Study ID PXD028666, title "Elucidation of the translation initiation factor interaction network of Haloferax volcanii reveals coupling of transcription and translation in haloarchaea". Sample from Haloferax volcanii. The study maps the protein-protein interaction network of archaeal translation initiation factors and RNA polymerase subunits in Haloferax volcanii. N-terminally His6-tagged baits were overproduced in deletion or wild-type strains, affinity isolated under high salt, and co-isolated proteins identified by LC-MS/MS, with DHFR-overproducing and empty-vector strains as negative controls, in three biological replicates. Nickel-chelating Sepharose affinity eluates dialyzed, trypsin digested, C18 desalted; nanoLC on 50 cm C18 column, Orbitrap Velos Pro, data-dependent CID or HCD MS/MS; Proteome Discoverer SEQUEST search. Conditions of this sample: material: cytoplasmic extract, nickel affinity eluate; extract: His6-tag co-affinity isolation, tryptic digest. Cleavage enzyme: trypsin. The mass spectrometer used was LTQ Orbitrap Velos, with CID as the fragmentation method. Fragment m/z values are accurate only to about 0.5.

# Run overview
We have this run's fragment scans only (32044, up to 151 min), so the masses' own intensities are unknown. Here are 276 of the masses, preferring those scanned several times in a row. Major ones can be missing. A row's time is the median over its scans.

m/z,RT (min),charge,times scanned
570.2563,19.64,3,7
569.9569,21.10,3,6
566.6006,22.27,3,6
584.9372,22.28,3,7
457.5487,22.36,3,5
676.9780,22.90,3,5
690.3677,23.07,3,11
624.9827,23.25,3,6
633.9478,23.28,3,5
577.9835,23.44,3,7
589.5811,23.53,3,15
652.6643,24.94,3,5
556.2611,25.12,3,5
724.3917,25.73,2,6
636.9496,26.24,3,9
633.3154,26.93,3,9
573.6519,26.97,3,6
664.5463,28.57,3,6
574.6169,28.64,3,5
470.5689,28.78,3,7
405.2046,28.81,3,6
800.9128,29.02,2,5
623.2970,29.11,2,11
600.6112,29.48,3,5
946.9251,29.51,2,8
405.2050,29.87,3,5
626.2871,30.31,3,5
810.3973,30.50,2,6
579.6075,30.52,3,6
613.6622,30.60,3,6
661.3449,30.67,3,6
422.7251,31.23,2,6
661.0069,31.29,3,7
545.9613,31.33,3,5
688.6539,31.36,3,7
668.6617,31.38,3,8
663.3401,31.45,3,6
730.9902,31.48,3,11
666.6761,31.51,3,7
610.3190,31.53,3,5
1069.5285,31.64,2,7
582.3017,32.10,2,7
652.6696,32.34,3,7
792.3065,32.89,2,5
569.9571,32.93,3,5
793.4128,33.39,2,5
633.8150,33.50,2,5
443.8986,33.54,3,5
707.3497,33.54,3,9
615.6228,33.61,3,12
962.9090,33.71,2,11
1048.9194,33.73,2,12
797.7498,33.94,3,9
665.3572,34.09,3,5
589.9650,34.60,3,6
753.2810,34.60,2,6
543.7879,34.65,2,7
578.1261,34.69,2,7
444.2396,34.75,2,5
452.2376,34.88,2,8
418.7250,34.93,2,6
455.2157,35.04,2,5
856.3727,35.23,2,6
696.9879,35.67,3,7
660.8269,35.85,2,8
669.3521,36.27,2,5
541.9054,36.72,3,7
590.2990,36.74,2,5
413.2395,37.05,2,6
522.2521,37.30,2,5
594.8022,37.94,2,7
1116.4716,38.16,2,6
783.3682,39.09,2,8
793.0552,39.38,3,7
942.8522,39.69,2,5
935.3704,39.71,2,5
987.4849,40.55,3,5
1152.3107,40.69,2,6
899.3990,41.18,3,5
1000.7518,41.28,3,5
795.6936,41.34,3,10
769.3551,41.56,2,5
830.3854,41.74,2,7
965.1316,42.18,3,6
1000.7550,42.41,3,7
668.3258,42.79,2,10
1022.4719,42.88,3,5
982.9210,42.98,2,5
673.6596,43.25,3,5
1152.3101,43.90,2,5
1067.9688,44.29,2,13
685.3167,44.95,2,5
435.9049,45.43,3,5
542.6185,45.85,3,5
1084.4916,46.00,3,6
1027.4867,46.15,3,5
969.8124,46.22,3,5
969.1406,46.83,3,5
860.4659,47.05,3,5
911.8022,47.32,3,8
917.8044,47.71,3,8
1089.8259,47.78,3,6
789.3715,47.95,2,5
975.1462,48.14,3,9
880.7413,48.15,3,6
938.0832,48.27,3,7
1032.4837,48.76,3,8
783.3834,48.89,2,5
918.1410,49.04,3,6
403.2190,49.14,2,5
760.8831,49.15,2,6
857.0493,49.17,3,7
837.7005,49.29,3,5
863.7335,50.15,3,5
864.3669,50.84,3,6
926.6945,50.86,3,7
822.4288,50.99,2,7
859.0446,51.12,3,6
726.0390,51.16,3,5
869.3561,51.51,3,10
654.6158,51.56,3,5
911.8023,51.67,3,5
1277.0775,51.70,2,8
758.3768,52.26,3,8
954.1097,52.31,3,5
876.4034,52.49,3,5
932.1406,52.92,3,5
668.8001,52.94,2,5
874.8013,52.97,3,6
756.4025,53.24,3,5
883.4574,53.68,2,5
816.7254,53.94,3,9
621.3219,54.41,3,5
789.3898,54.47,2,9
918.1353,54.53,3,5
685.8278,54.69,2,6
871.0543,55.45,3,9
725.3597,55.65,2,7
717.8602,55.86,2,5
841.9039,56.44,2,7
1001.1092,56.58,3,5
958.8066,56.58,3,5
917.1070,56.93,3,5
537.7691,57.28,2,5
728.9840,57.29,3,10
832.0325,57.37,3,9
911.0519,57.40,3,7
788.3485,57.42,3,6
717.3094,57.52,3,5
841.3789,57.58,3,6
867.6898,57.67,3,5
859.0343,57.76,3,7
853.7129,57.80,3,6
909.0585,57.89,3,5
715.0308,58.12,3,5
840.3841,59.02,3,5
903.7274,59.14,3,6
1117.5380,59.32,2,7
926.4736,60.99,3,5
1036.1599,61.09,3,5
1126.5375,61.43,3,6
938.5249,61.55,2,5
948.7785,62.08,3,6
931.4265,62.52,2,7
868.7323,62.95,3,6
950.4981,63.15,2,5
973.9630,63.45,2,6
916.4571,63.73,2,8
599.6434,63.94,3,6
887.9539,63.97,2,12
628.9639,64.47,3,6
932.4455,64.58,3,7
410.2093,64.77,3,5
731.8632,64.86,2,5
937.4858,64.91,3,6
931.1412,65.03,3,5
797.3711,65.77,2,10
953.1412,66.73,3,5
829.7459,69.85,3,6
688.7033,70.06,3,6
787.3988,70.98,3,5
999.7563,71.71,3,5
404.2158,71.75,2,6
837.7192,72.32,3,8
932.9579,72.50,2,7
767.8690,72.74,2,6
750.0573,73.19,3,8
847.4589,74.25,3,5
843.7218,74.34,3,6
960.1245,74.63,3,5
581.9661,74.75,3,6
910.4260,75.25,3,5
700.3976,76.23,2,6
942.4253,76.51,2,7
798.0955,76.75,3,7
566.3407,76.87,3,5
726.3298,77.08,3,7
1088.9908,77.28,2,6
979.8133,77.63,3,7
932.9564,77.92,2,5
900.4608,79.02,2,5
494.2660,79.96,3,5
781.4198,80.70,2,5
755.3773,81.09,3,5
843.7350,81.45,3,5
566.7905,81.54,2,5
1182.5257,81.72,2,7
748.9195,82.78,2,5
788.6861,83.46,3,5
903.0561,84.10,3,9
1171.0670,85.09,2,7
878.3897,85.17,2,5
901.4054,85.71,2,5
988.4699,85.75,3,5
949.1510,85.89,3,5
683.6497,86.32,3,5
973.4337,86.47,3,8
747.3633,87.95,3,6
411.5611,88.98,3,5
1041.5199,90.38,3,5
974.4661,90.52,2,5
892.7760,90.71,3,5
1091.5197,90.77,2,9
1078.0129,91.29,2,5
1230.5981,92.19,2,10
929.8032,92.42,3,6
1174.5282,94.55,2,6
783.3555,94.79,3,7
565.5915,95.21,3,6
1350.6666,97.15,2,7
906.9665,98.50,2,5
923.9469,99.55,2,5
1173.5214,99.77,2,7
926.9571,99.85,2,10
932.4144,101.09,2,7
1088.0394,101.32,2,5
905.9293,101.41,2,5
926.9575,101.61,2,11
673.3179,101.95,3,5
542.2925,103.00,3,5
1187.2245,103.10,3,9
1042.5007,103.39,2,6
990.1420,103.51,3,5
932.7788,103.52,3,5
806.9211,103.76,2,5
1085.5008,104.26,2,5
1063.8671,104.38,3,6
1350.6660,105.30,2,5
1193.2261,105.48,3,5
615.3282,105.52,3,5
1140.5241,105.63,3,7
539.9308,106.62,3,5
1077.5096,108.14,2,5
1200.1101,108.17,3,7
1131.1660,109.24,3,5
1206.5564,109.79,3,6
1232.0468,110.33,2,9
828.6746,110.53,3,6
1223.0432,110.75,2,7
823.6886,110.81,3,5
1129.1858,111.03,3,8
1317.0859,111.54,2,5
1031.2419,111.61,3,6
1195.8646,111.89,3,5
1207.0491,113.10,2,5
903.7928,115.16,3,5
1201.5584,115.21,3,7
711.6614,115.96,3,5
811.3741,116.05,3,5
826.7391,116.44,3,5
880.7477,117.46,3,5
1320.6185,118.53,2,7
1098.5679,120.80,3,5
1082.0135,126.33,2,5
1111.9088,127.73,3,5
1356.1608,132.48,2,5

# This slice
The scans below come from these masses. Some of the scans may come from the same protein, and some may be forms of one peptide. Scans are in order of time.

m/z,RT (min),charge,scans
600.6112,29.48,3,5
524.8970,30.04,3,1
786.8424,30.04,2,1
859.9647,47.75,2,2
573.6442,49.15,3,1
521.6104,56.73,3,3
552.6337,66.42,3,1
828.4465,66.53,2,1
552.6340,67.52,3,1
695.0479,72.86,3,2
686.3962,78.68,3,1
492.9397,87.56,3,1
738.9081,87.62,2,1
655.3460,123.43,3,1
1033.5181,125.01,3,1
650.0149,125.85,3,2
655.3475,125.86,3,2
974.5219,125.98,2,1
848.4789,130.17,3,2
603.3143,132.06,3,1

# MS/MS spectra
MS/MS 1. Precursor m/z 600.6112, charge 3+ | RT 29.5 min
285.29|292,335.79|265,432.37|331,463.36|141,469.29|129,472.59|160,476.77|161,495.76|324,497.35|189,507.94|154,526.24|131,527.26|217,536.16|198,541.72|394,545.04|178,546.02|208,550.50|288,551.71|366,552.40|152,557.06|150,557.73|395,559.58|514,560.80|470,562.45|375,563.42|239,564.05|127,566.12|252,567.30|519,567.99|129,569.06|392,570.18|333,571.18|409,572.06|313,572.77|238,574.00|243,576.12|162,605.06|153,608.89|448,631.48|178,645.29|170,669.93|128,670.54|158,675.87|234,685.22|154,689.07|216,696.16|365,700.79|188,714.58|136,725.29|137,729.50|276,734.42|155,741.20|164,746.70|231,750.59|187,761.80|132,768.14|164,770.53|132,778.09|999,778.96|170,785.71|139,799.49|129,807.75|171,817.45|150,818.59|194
Proposed sequence: SVEDRDDVDVTHADAR
Confidence: good
Source protein: ATP-binding protein (JK351_12610, A0A8T5CEP5)
Interpreted peaks:
ion	m/z
y4	432.37
y5	569.06
y13³⁺	495.76
b7	817.45
b14²⁺	778.09

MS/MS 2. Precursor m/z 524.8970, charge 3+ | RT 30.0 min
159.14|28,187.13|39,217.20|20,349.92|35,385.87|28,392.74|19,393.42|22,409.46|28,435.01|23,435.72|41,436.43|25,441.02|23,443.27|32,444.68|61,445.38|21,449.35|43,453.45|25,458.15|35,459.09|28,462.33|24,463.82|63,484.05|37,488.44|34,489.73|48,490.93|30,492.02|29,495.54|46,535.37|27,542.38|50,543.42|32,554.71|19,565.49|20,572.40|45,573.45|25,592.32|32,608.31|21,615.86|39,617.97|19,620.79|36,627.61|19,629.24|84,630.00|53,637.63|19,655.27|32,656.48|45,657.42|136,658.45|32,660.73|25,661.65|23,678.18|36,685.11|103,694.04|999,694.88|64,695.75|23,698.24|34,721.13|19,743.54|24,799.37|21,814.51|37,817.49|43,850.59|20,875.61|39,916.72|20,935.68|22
Proposed sequence: SVEDRDDVDVTHAD
Confidence: firm
Source protein: ATP-binding protein (JK351_12610, A0A8T5CEP5)
Interpreted peaks:
ion	m/z
y4	443.27
y5	542.38
y6	657.42
y8²⁺	436.43
y11²⁺	629.24
y12²⁺	694.04
y13²⁺	743.54
b7	817.49
b12²⁺ or y12-H2O²⁺	685.11
y6+i	658.45

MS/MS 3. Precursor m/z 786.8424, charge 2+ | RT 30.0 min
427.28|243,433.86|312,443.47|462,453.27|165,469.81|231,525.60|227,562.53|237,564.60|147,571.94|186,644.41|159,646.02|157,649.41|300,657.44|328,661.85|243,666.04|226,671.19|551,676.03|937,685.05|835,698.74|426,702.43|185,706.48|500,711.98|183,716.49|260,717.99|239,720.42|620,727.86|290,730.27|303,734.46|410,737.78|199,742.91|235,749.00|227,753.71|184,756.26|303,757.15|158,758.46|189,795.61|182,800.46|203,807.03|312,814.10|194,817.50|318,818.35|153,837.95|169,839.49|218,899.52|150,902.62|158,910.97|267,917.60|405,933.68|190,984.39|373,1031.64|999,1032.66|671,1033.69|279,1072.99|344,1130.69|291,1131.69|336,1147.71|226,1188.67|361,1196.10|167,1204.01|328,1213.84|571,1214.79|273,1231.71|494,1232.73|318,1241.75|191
Same neutral mass as scan 2, at another charge and at about the same time. Shared peaks include that scan's b7, y4 and y6.
Proposed sequence: SVEDRDDVDVTHAD
Confidence: firm
Source protein: ATP-binding protein (JK351_12610, A0A8T5CEP5)
Interpreted peaks:
ion	m/z
y4	443.47
y6	657.44
y10²⁺	571.94
b6	702.43
b7	817.50
b9	1031.64
b10	1130.69
b11	1231.71
b13²⁺	720.42
b7-NH3	800.46
b8-NH3	899.52
b12²⁺ or y12-H2O²⁺	685.05
b7+i	818.35
b9+i	1032.66
b11+i	1232.73

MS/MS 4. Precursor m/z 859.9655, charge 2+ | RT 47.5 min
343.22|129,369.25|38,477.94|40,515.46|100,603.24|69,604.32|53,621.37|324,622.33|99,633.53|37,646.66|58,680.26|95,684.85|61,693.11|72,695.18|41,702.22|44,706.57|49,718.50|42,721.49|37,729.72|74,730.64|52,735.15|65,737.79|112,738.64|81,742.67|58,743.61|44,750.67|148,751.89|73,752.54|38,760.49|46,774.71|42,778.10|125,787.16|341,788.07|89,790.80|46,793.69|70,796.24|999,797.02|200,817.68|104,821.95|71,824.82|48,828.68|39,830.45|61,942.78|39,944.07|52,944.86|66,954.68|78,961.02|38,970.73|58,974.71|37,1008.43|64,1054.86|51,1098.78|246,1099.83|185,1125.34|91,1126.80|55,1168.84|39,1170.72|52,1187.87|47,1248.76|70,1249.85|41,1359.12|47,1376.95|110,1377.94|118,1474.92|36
Proposed sequence: RADYDRLVTNPTVAK
Confidence: firm
Source protein: ATP-binding protein (JK351_12610, A0A8T5CEP5)
Interpreted peaks:
ion	m/z
y5	515.46
y9	942.78
y10	1098.78
y12	1376.95
b3	343.22
b5	621.37
b14²⁺	787.16
y12-H2O²⁺	680.26
y13-NH3	1474.92
b6-NH3	760.49
b14-H2O²⁺	778.10
b5+i	622.33
y10+i	1099.83
y12+i	1377.94

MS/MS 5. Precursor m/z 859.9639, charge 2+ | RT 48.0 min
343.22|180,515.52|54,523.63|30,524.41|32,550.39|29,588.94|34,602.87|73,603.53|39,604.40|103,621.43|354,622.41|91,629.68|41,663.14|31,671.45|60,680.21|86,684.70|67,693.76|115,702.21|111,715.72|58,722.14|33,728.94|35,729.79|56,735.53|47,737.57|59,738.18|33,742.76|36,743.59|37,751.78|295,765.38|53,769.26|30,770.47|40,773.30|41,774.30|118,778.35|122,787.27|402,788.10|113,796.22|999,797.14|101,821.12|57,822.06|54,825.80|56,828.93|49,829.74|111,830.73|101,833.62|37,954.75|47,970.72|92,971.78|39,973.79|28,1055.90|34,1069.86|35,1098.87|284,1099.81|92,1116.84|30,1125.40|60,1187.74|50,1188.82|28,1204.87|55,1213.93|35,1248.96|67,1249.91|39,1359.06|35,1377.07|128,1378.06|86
Same precursor as scan 4 and at about the same time. Shared peaks include scan 4's b3, b5, b14²⁺, y5, y10 and y12.
Proposed sequence: RADYDRLVTNPTVAK
Confidence: firm
Source protein: ATP-binding protein (JK351_12610, A0A8T5CEP5)
Interpreted peaks:
ion	m/z
y5	515.52
y6	629.68
y8	829.74
y10	1098.87
y11	1213.93
y12	1377.07
b3	343.22
b5	621.43
b10	1204.87
b12²⁺	702.21
b13²⁺	751.78
b14²⁺	787.27
y12-H2O	1359.06
y12-H2O²⁺	680.21
b5-H2O	603.53
b5-NH3	604.40
b10-NH3	1187.74
b5+i	622.41
y10+i	1099.81
b10-NH3+i	1188.82
y12+i	1378.06

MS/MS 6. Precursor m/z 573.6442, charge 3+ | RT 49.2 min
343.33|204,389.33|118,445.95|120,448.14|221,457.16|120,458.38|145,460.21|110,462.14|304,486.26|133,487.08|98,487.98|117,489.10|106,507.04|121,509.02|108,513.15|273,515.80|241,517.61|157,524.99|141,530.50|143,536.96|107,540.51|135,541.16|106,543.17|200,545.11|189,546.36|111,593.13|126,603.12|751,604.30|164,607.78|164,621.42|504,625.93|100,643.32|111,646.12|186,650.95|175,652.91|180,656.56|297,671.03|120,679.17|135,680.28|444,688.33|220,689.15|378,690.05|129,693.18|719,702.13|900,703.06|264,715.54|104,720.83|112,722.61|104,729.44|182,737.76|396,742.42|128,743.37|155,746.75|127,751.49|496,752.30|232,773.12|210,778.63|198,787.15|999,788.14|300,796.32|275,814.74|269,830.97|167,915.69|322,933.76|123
Same neutral mass as scan 5, at another charge. The peaks in common include scan 5's b3, b5, b12²⁺, b13²⁺ and b14²⁺.
Proposed sequence: RADYDRLVTNPTVAK
Confidence: firm
Source protein: ATP-binding protein (JK351_12610, A0A8T5CEP5)
Interpreted peaks:
ion	m/z
y11²⁺	607.78
y12²⁺	689.15
y13²⁺	746.75
b3	343.33
b5	621.42
b6²⁺	389.33
b7²⁺	445.95
b10²⁺	603.12
b12²⁺	702.13
b13²⁺	751.49
b14²⁺	787.15
b12-H2O²⁺	693.18

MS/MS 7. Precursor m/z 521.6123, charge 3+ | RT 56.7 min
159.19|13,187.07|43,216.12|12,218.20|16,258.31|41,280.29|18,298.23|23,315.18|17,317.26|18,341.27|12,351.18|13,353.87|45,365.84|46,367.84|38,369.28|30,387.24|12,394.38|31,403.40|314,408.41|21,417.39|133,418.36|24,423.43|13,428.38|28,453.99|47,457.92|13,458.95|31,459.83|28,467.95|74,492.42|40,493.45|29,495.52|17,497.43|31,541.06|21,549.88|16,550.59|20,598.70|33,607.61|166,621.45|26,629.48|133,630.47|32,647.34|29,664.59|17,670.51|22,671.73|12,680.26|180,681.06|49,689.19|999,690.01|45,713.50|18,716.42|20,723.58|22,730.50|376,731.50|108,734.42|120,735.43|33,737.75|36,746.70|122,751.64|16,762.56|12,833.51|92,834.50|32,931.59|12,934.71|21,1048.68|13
Relative to scan 6, this peptide measures about 156.10 Da lighter. Recurring here: scan 6's y11²⁺, y12²⁺ and y13²⁺. Shifted by that mass, divided by the ion's charge: scan 6's b3 to 187.07 (b2 here), b7²⁺ to 367.84 (b6²⁺ here).
Proposed sequence: ADYDRLVTNPTVAK
Confidence: firm
Source protein: ATP-binding protein (JK351_12610, A0A8T5CEP5)
Interpreted peaks:
ion	m/z
y5²⁺	258.31
y6	629.48
y7	730.50
y7²⁺	365.84
y11²⁺	607.61
y12²⁺	689.19
y13²⁺	746.70
b2	187.07
b5	621.45
b6	734.42
b6²⁺	367.84
b7	833.51
b7²⁺	417.39
b8²⁺	467.95
y5-H2O	497.43
b7-H2O²⁺	408.41
y12-H2O²⁺ or y12-NH3²⁺	680.26
y6+i	630.47
y7+i	731.50
b6+i	735.43
b7+i	834.50

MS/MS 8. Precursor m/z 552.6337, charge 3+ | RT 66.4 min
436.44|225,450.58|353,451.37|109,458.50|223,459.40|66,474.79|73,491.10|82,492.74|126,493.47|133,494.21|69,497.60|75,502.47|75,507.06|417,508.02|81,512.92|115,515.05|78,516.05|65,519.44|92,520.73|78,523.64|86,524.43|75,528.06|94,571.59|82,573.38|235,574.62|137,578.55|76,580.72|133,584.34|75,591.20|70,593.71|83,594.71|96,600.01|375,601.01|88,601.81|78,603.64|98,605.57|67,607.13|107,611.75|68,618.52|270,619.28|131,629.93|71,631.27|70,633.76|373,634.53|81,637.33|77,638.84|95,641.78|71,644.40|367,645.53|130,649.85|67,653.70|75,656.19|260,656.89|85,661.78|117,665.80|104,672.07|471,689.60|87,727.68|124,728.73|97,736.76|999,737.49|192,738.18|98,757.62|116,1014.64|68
Proposed sequence: AIEHREYLADIGLR
Confidence: firm
Source protein: ATP-binding protein (JK351_12610, A0A8T5CEP5)
Interpreted peaks:
ion	m/z
y4	458.50
y5	573.38
y6	644.40
y7	757.62
y10²⁺	603.64
y11²⁺	672.07
y12²⁺	736.76
b7²⁺	450.58
b8²⁺	507.06
b10²⁺	600.01
y4+i	459.40
y6+i	645.53

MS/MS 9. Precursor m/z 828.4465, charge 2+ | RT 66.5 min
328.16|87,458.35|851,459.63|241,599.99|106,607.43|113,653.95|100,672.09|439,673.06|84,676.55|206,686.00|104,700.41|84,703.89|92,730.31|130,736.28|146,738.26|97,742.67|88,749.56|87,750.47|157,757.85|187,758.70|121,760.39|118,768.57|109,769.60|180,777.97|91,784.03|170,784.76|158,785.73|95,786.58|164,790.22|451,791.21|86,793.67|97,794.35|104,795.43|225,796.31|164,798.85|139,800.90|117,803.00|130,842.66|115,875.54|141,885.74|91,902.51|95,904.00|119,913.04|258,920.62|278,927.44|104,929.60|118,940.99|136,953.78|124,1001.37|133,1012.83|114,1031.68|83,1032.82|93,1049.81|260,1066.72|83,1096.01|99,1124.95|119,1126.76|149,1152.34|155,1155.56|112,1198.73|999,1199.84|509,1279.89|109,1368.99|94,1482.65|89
Proposed sequence: AIEHREYLADIGLR
Confidence: firm
Source protein: ATP-binding protein (JK351_12610, A0A8T5CEP5)
Interpreted peaks:
ion	m/z
y4	458.35
y8	920.62
y9	1049.81
y11²⁺	672.09
b5	607.43
b10	1198.73
b12	1368.99
y9-H2O	1031.68
b9-NH3	1066.72
b10+i	1199.84

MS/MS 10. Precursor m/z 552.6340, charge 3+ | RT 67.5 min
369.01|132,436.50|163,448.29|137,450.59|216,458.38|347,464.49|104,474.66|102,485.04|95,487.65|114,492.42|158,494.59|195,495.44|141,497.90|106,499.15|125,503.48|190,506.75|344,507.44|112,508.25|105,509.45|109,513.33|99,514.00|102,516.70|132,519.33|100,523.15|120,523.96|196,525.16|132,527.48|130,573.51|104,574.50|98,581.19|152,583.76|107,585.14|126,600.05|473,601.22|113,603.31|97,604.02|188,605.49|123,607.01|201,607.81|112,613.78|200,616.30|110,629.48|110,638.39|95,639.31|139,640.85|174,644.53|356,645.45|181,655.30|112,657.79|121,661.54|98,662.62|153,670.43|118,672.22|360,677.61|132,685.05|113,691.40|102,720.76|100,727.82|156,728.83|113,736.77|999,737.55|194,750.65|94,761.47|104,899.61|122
The same precursor as scan 8. Shared peaks include scan 8's b7²⁺, b8²⁺, b10²⁺, y4, y5, y6, y11²⁺ and y12²⁺.
Proposed sequence: AIEHREYLADIGLR
Confidence: firm
Source protein: ATP-binding protein (JK351_12610, A0A8T5CEP5)
Interpreted peaks:
ion	m/z
y4	458.38
y5	573.51
y6	644.53
y11²⁺	672.22
y12²⁺	736.77
b7	899.61
b7²⁺	450.59
b8²⁺	506.75
b10²⁺	600.05
b12²⁺	685.05
y6+i	645.45

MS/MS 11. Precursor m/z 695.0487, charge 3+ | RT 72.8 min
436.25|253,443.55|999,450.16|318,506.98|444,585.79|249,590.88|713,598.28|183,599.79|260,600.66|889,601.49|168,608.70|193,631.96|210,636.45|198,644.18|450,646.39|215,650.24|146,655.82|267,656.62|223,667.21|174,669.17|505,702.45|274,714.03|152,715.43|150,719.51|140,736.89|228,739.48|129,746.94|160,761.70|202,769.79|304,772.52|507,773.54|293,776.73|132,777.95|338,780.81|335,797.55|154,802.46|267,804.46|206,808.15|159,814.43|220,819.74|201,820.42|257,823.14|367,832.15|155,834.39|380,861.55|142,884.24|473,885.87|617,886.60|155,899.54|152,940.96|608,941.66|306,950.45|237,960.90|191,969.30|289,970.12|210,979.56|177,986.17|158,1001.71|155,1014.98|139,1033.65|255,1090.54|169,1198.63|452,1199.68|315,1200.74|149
Relative to scan 10, the neutral mass is about 427.24 Da heavier. The peaks in common include scan 10's b7, b8²⁺ and b10²⁺.
Proposed sequence: AIEHREYLADIGLREIGK
Confidence: firm
Source protein: ATP-binding protein (JK351_12610, A0A8T5CEP5)
Interpreted peaks:
ion	m/z
y6	715.43
y7	772.52
y8²⁺	443.55
b7	899.54
b8²⁺	506.98
b10	1198.63
b10²⁺	599.79
b14²⁺	819.74
b15²⁺	884.24
b16²⁺	940.96
b17²⁺	969.30
y12³⁺ or b7²⁺	450.16
y15³⁺ or b10-H2O²⁺	590.88
y15²⁺ or y8	885.87
y7+i	773.54
b10+i	1199.68

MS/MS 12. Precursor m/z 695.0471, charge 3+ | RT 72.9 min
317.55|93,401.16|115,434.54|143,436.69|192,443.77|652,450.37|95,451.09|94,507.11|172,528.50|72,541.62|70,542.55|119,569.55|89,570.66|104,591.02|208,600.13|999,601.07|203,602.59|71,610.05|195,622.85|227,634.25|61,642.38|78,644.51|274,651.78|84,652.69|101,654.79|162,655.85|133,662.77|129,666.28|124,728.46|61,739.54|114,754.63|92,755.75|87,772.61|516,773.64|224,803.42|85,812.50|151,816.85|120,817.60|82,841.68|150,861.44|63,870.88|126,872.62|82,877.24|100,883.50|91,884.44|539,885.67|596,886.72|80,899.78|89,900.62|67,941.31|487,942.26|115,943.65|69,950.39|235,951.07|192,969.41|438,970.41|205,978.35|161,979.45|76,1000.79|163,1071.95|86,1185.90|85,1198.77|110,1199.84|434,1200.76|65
The same precursor as scan 11 and at about the same time. The peaks in common include that scan's b8²⁺, b10, b10²⁺, b15²⁺, b17²⁺, y7 and y8²⁺.
Proposed sequence: AIEHREYLADIGLREIGK
Confidence: firm
Source protein: ATP-binding protein (JK351_12610, A0A8T5CEP5)
Interpreted peaks:
ion	m/z
y3	317.55
y5	602.59
y7	772.61
y8	885.67
y8²⁺	443.77
y9	1000.79
y16²⁺	950.39
b8²⁺	507.11
b9²⁺	542.55
b10	1198.77
b10²⁺	600.13
b15²⁺	884.44
b17²⁺	969.41
y7-H2O	754.63
b7²⁺ or y12³⁺	450.37
b10-H2O²⁺ or y15³⁺	591.02
y7+i	773.64
y8+i	886.72

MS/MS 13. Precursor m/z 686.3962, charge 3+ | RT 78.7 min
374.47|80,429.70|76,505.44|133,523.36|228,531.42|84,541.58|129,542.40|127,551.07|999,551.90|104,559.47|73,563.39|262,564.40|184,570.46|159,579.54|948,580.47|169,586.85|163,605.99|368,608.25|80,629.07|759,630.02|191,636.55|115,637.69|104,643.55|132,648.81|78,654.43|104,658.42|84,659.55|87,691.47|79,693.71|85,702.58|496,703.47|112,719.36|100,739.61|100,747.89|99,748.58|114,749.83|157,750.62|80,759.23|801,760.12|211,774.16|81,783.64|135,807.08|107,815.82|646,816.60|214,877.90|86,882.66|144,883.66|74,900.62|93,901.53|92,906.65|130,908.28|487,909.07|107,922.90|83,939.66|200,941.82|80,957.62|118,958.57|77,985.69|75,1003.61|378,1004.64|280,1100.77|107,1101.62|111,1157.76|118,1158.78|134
Proposed sequence: EIGKILFVGPPGTGKTTVSR
Confidence: firm
Source protein: ATP-binding protein (JK351_12610, A0A8T5CEP5)
Interpreted peaks:
ion	m/z
y5	563.39
y6	691.47
y7	748.58
y9	906.65
y10	1003.61
y11	1100.77
y11²⁺	551.07
y12	1157.76
y12²⁺	579.54
y13²⁺	629.07
y14²⁺	702.58
y15²⁺	759.23
y16²⁺	815.82
y18²⁺	908.28
y18³⁺	605.99
b6	654.43
b8	900.62
b9	957.62
b15²⁺	747.89
b5-H2O	523.36
b9-H2O	939.66
b9+i	958.57
y10+i	1004.64

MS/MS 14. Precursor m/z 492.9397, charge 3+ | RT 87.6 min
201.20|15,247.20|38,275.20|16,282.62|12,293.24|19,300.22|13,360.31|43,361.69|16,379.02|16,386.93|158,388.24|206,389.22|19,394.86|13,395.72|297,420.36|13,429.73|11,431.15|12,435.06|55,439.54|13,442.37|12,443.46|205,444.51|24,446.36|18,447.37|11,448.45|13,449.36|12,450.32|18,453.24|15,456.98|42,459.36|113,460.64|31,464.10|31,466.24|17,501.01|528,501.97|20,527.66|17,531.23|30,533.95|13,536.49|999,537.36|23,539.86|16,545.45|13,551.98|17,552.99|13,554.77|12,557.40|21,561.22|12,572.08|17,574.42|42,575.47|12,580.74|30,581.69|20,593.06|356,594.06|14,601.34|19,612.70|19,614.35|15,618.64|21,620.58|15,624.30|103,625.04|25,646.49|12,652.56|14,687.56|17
Proposed sequence: EYLADIGLREIGK
Confidence: good
Source protein: ATP-binding protein (JK351_12610, A0A8T5CEP5)
Interpreted peaks:
ion	m/z
y7²⁺	386.93
y8²⁺	443.46
y9²⁺	501.01
y10²⁺	536.49
y11²⁺	593.06
y11³⁺	395.72
b10²⁺	580.74
b3-H2O	388.24
b4-H2O	459.36
b3-H2O+i	389.22

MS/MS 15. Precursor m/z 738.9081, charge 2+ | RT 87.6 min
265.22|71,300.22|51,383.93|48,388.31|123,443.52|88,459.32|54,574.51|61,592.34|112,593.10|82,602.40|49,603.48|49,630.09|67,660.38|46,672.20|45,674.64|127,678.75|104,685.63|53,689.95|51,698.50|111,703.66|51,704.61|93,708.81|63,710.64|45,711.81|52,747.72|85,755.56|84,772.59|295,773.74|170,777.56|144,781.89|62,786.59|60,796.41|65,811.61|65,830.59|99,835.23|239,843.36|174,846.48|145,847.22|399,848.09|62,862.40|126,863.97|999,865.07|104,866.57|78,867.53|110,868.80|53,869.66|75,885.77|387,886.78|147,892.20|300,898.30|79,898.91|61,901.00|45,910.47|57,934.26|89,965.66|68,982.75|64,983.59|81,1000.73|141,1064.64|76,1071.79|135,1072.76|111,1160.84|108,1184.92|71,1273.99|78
Compared with scan 12, this peptide measures about 606.32 Da lighter. Shared peaks include scan 12's y5, y7, y8, y8²⁺ and y9. Shifted by that mass: that scan's b10 to 592.34 (b5 here).
Proposed sequence: EYLADIGLREIGK
Confidence: firm
Source protein: ATP-binding protein (JK351_12610, A0A8T5CEP5)
Interpreted peaks:
ion	m/z
y5	602.40
y7	772.59
y8	885.77
y8²⁺	443.52
y9	1000.73
y10	1071.79
y11	1184.92
y12²⁺	674.64
b5	592.34
b10	1160.84
y6-NH3	698.50
y7-NH3	755.56
y9-H2O	982.75
b3-H2O	388.31
b4-H2O	459.32
b5-H2O	574.51
a2	265.22
y7+i	773.74
y8+i	886.78
y10+i	1072.76

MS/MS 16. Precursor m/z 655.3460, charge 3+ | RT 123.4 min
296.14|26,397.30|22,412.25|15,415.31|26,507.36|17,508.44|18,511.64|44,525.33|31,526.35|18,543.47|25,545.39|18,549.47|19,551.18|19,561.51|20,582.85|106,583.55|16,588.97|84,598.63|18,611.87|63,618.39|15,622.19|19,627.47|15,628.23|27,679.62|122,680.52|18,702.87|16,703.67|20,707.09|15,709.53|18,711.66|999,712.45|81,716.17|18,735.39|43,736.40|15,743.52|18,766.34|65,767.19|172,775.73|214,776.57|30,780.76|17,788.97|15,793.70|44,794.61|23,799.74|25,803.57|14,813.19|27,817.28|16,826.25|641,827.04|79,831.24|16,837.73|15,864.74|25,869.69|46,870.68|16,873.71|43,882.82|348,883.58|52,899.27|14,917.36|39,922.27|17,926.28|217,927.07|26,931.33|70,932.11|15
Proposed sequence: LSLTQPEM(ox)ALEWFVKR
Confidence: firm
Source protein: ATP-binding protein (JK351_12610, A0A8T5CEP5)
Interpreted peaks:
ion	m/z
y5	735.39
y11²⁺	711.66
y12²⁺	775.73
y13²⁺	826.25
y14²⁺	882.82
y14³⁺	588.97
y15²⁺	926.28
b4	415.31
b5	543.47
y14-H2O³⁺	582.85
b3-H2O	296.14
b4-H2O	397.30
y5+i	736.40

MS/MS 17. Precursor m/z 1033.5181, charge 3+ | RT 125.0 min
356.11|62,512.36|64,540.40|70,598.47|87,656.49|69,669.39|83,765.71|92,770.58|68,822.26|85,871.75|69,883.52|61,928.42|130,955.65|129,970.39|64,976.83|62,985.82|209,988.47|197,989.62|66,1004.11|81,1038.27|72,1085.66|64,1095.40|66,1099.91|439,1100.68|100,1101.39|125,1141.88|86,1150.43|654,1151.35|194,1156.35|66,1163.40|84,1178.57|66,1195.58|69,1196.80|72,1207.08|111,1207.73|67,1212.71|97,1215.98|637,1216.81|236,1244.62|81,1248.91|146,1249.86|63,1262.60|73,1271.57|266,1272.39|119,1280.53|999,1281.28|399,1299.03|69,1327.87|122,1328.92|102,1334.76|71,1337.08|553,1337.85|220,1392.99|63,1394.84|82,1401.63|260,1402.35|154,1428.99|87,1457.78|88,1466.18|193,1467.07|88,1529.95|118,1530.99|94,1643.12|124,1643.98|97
Proposed sequence: APEEIEMTLDDLVLTTDQEGEIHKLMK
Confidence: firm
Source protein: ATP-binding protein (JK351_12610, A0A8T5CEP5)
Interpreted peaks:
ion	m/z
y5	656.49
y8	955.65
y10	1212.71
y11	1327.87
y12	1428.99
y13	1529.95
y13²⁺	765.71
y14	1643.12
y14²⁺	822.26
y15²⁺	871.75
y16²⁺	928.42
y17²⁺	985.82
y19²⁺	1099.91
y20²⁺	1150.43
y21²⁺	1215.98
y22²⁺	1280.53
y23²⁺	1337.08
y24²⁺	1401.63
y25²⁺	1466.18
b5	540.40
b6	669.39
b11	1244.62
b20²⁺	1101.39
y17-H2O²⁺	976.83
b8-H2O	883.52
b25-H2O²⁺	1402.35
a5	512.36
y11+i	1328.92
y13+i	1530.99
y14+i	1643.98

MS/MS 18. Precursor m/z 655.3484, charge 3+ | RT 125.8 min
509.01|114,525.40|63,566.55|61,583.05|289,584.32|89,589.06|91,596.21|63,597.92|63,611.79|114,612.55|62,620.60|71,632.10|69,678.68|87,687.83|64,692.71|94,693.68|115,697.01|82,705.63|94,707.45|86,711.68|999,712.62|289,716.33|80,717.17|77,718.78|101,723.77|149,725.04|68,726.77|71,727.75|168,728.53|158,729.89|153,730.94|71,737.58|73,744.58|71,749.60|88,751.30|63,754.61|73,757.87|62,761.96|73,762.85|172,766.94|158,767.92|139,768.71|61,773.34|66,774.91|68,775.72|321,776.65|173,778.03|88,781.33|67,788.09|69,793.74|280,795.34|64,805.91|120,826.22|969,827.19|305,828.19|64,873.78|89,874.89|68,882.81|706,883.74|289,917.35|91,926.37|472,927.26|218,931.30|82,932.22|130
Same precursor as scan 16, but 2 min later. Recurring here: that scan's y11²⁺, y12²⁺, y13²⁺, y14²⁺ and y15²⁺.
Proposed sequence: LSLTQPEM(ox)ALEWFVKR
Confidence: good
Source protein: ATP-binding protein (JK351_12610, A0A8T5CEP5)
Interpreted peaks:
ion	m/z
y11²⁺	711.68
y12²⁺	775.72
y13²⁺	826.22
y14²⁺	882.81
y15²⁺	926.37

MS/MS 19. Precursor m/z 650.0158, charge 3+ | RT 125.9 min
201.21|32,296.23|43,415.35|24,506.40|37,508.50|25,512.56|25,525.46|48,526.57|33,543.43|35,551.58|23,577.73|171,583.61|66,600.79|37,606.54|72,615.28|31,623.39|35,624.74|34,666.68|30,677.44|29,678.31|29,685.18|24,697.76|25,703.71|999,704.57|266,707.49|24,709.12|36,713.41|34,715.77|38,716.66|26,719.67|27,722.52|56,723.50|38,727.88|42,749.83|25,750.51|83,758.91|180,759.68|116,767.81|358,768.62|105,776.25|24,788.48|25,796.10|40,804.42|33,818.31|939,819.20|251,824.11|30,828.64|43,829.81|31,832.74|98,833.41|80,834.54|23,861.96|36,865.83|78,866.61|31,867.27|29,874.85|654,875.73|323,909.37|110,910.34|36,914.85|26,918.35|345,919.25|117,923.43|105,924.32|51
Compared with scan 16, this peptide measures about 15.99 Da lighter. The peaks in common include scan 16's b4. Shifted by that mass, divided by the ion's charge: that scan's y11²⁺ to 703.71, y12²⁺ to 767.81, y13²⁺ to 818.31, y14²⁺ to 874.85, y15²⁺ to 918.35.
Proposed sequence: LSLTQPEMALEWFVKR
Confidence: good
Source protein: ATP-binding protein (JK351_12610, A0A8T5CEP5)
Interpreted peaks:
ion	m/z
y11²⁺	703.71
y12²⁺	767.81
y13²⁺	818.31
y14²⁺	874.85
y15²⁺	918.35
b2	201.21
b4	415.35
b3-H2O	296.23
b6-NH3	623.39
y15-H2O²⁺ or y15-NH3²⁺	909.37

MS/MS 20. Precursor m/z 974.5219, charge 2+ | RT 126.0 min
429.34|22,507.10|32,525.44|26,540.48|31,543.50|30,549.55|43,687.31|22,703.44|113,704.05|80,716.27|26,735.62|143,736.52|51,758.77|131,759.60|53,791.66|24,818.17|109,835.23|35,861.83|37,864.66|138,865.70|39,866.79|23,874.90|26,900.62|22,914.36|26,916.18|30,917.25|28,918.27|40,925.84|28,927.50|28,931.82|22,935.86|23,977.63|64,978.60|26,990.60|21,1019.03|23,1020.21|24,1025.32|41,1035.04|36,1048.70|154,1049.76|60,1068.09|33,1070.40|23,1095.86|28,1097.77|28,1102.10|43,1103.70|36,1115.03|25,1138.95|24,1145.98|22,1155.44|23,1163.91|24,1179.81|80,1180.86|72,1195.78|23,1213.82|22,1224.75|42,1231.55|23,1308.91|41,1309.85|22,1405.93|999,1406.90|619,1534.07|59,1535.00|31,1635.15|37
Same neutral mass as scan 19, at another charge and at about the same time. Shared peaks include that scan's y11²⁺, y13²⁺ and y15²⁺.
Proposed sequence: LSLTQPEMALEWFVKR
Confidence: firm
Source protein: ATP-binding protein (JK351_12610, A0A8T5CEP5)
Interpreted peaks:
ion	m/z
y4	549.55
y5	735.62
y6	864.66
y7	977.63
y8	1048.70
y9	1179.81
y10	1308.91
y11	1405.93
y11²⁺	703.44
y12	1534.07
y13	1635.15
y13²⁺	818.17
y15²⁺	918.27
b5	543.50
b8	900.62
b11	1213.82
y12-H2O²⁺	758.77
b5-H2O	525.44
b11-H2O	1195.78
y5+i	736.52
y6+i	865.70
y7+i	978.60
y8+i	1049.76
y9+i	1180.86
y10+i	1309.85
y11+i	1406.90
y12+i	1535.00

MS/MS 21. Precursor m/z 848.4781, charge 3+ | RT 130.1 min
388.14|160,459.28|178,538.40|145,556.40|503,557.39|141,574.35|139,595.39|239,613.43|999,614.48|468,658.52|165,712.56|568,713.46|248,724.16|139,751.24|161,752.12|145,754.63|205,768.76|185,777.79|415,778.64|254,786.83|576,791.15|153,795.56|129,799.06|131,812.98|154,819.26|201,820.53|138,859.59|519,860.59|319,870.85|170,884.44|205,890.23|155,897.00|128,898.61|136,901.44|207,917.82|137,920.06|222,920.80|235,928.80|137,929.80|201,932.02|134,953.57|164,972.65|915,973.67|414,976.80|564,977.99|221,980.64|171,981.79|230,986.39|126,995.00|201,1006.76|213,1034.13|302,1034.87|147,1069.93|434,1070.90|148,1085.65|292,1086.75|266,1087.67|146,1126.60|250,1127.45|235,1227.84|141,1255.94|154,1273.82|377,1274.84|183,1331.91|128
Against scan 14, the neutral mass is about 1066.62 Da heavier. Shifted by that mass, divided by the ion's charge: that scan's y7²⁺ to 920.06 (y18²⁺ here), y8²⁺ to 976.80 (y19²⁺ here), y10²⁺ to 1069.93 (y21²⁺ here).
Proposed sequence: EYLADIGLREIGKILFVGPPGTGK
Confidence: firm
Source protein: ATP-binding protein (JK351_12610, A0A8T5CEP5)
Interpreted peaks:
ion	m/z
y6	556.40
y7	613.43
y8	712.56
y9	859.59
y10	972.65
y11	1085.65
y18²⁺	920.06
y19²⁺	976.80
y21²⁺	1069.93
b11	1273.82
b14²⁺	786.83
y6-H2O	538.40
y7-H2O	595.39
b5-H2O	574.35
y5 or b4-H2O	459.28
y20²⁺ or b19-H2O²⁺	1034.13
y6+i	557.39
y7+i	614.48
y8+i	713.46
y9+i	860.59
y10+i	973.67
b11+i	1274.84

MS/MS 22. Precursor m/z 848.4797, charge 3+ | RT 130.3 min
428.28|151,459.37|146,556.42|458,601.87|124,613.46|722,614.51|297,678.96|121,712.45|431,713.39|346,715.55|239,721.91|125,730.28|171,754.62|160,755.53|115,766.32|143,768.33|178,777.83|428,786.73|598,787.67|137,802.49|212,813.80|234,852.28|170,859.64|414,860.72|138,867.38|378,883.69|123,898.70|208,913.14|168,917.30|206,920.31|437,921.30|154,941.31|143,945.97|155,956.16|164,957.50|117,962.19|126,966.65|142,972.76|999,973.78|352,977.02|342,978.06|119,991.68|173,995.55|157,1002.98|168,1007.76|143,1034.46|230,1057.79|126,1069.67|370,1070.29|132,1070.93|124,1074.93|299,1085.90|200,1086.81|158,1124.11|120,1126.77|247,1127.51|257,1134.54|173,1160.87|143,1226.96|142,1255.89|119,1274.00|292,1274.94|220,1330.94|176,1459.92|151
The same precursor as scan 21 and at about the same time. Shared peaks include that scan's y7, y8, y9, y10, y11, y18²⁺, y19²⁺ and y21²⁺.
Proposed sequence: EYLADIGLREIGKILFVGPPGTGK
Confidence: firm
Source protein: ATP-binding protein (JK351_12610, A0A8T5CEP5)
Interpreted peaks:
ion	m/z
y5	459.37
y6	556.42
y7	613.46
y8	712.45
y9	859.64
y10	972.76
y11	1085.90
y18²⁺	920.31
y19²⁺	977.02
y21²⁺	1069.67
b10	1160.87
b11	1274.00
b12	1330.94
b13²⁺	730.28
b14²⁺	786.73
b11-H2O	1255.89
b14-H2O²⁺	777.83
y20²⁺ or b19-H2O²⁺	1034.46
y7+i	614.51
y9+i	860.72
y10+i	973.78
y11+i	1086.81
b11+i	1274.94

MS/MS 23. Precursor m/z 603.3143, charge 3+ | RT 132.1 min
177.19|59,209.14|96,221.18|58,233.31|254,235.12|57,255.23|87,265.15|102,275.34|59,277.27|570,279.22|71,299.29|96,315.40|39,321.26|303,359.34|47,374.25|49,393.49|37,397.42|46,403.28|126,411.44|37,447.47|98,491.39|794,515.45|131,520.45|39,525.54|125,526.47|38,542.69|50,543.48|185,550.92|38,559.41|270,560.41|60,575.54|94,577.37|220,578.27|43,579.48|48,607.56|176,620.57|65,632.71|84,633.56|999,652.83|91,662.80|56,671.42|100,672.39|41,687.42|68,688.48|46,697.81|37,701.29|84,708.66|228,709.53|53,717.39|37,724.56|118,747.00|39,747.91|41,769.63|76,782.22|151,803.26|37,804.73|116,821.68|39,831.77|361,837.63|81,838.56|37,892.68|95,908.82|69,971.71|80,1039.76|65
Relative to scan 16, this peptide measures about 156.10 Da lighter. Shared peaks include scan 16's b5. Shifted by that mass, divided by the ion's charge: scan 16's y5 to 579.48 (y4 here), y11²⁺ to 633.56 (y10²⁺ here), y13²⁺ to 747.91 (y12²⁺ here), y14²⁺ to 804.73 (y13²⁺ here).
Proposed sequence: LSLTQPEM(ox)ALEWFVK
Confidence: good
Source protein: ATP-binding protein (JK351_12610, A0A8T5CEP5)
Interpreted peaks:
ion	m/z
y3	393.49
y4	579.48
y6	821.68
y6²⁺	411.44
y7	892.68
y8	1039.76
y8²⁺	520.45
y10²⁺	633.56
y12²⁺	747.91
y13²⁺	804.73
b5	543.48
b7	769.63
b10²⁺	550.92
b13²⁺	782.22
b14²⁺	831.77
b4-H2O	397.42
b5-H2O	525.54
a5	515.45
y5 or b12²⁺	708.66

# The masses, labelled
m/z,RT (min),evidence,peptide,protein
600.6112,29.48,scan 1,SVEDRDDVDVTHADAR,ATP-binding protein (A0A8T5CEP5)
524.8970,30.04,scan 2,SVEDRDDVDVTHAD,ATP-binding protein (A0A8T5CEP5)
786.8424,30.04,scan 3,SVEDRDDVDVTHAD,ATP-binding protein (A0A8T5CEP5)
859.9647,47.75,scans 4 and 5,RADYDRLVTNPTVAK,ATP-binding protein (A0A8T5CEP5)
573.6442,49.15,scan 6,RADYDRLVTNPTVAK,ATP-binding protein (A0A8T5CEP5)
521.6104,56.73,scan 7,ADYDRLVTNPTVAK,ATP-binding protein (A0A8T5CEP5)
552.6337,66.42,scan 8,AIEHREYLADIGLR,ATP-binding protein (A0A8T5CEP5)
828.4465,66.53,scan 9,AIEHREYLADIGLR,ATP-binding protein (A0A8T5CEP5)
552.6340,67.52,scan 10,AIEHREYLADIGLR,ATP-binding protein (A0A8T5CEP5)
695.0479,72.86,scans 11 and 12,AIEHREYLADIGLREIGK,ATP-binding protein (A0A8T5CEP5)
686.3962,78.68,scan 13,EIGKILFVGPPGTGKTTVSR,ATP-binding protein (A0A8T5CEP5)
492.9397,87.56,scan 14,EYLADIGLREIGK,ATP-binding protein (A0A8T5CEP5)
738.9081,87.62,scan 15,EYLADIGLREIGK,ATP-binding protein (A0A8T5CEP5)
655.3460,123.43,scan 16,LSLTQPEM(ox)ALEWFVKR,ATP-binding protein (A0A8T5CEP5)
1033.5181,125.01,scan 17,APEEIEMTLDDLVLTTDQEGEIHKLMK,ATP-binding protein (A0A8T5CEP5)
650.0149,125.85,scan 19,LSLTQPEMALEWFVKR,ATP-binding protein (A0A8T5CEP5)
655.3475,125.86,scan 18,LSLTQPEM(ox)ALEWFVKR,ATP-binding protein (A0A8T5CEP5)
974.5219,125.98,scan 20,LSLTQPEMALEWFVKR,ATP-binding protein (A0A8T5CEP5)
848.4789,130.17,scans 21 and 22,EYLADIGLREIGKILFVGPPGTGK,ATP-binding protein (A0A8T5CEP5)
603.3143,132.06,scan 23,LSLTQPEM(ox)ALEWFVK,ATP-binding protein (A0A8T5CEP5)

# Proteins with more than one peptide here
- Scans 1, 2, 3, 4, 5, 6, 7, 8, 9, 10, 11, 12, 13, 14, 15, 16, 17, 18, 19, 20, 21, 22 and 23: 12 peptides of ATP-binding protein (JK351_12610, A0A8T5CEP5). These scans cover residues 94-139 and 176-236 of its 474 residues.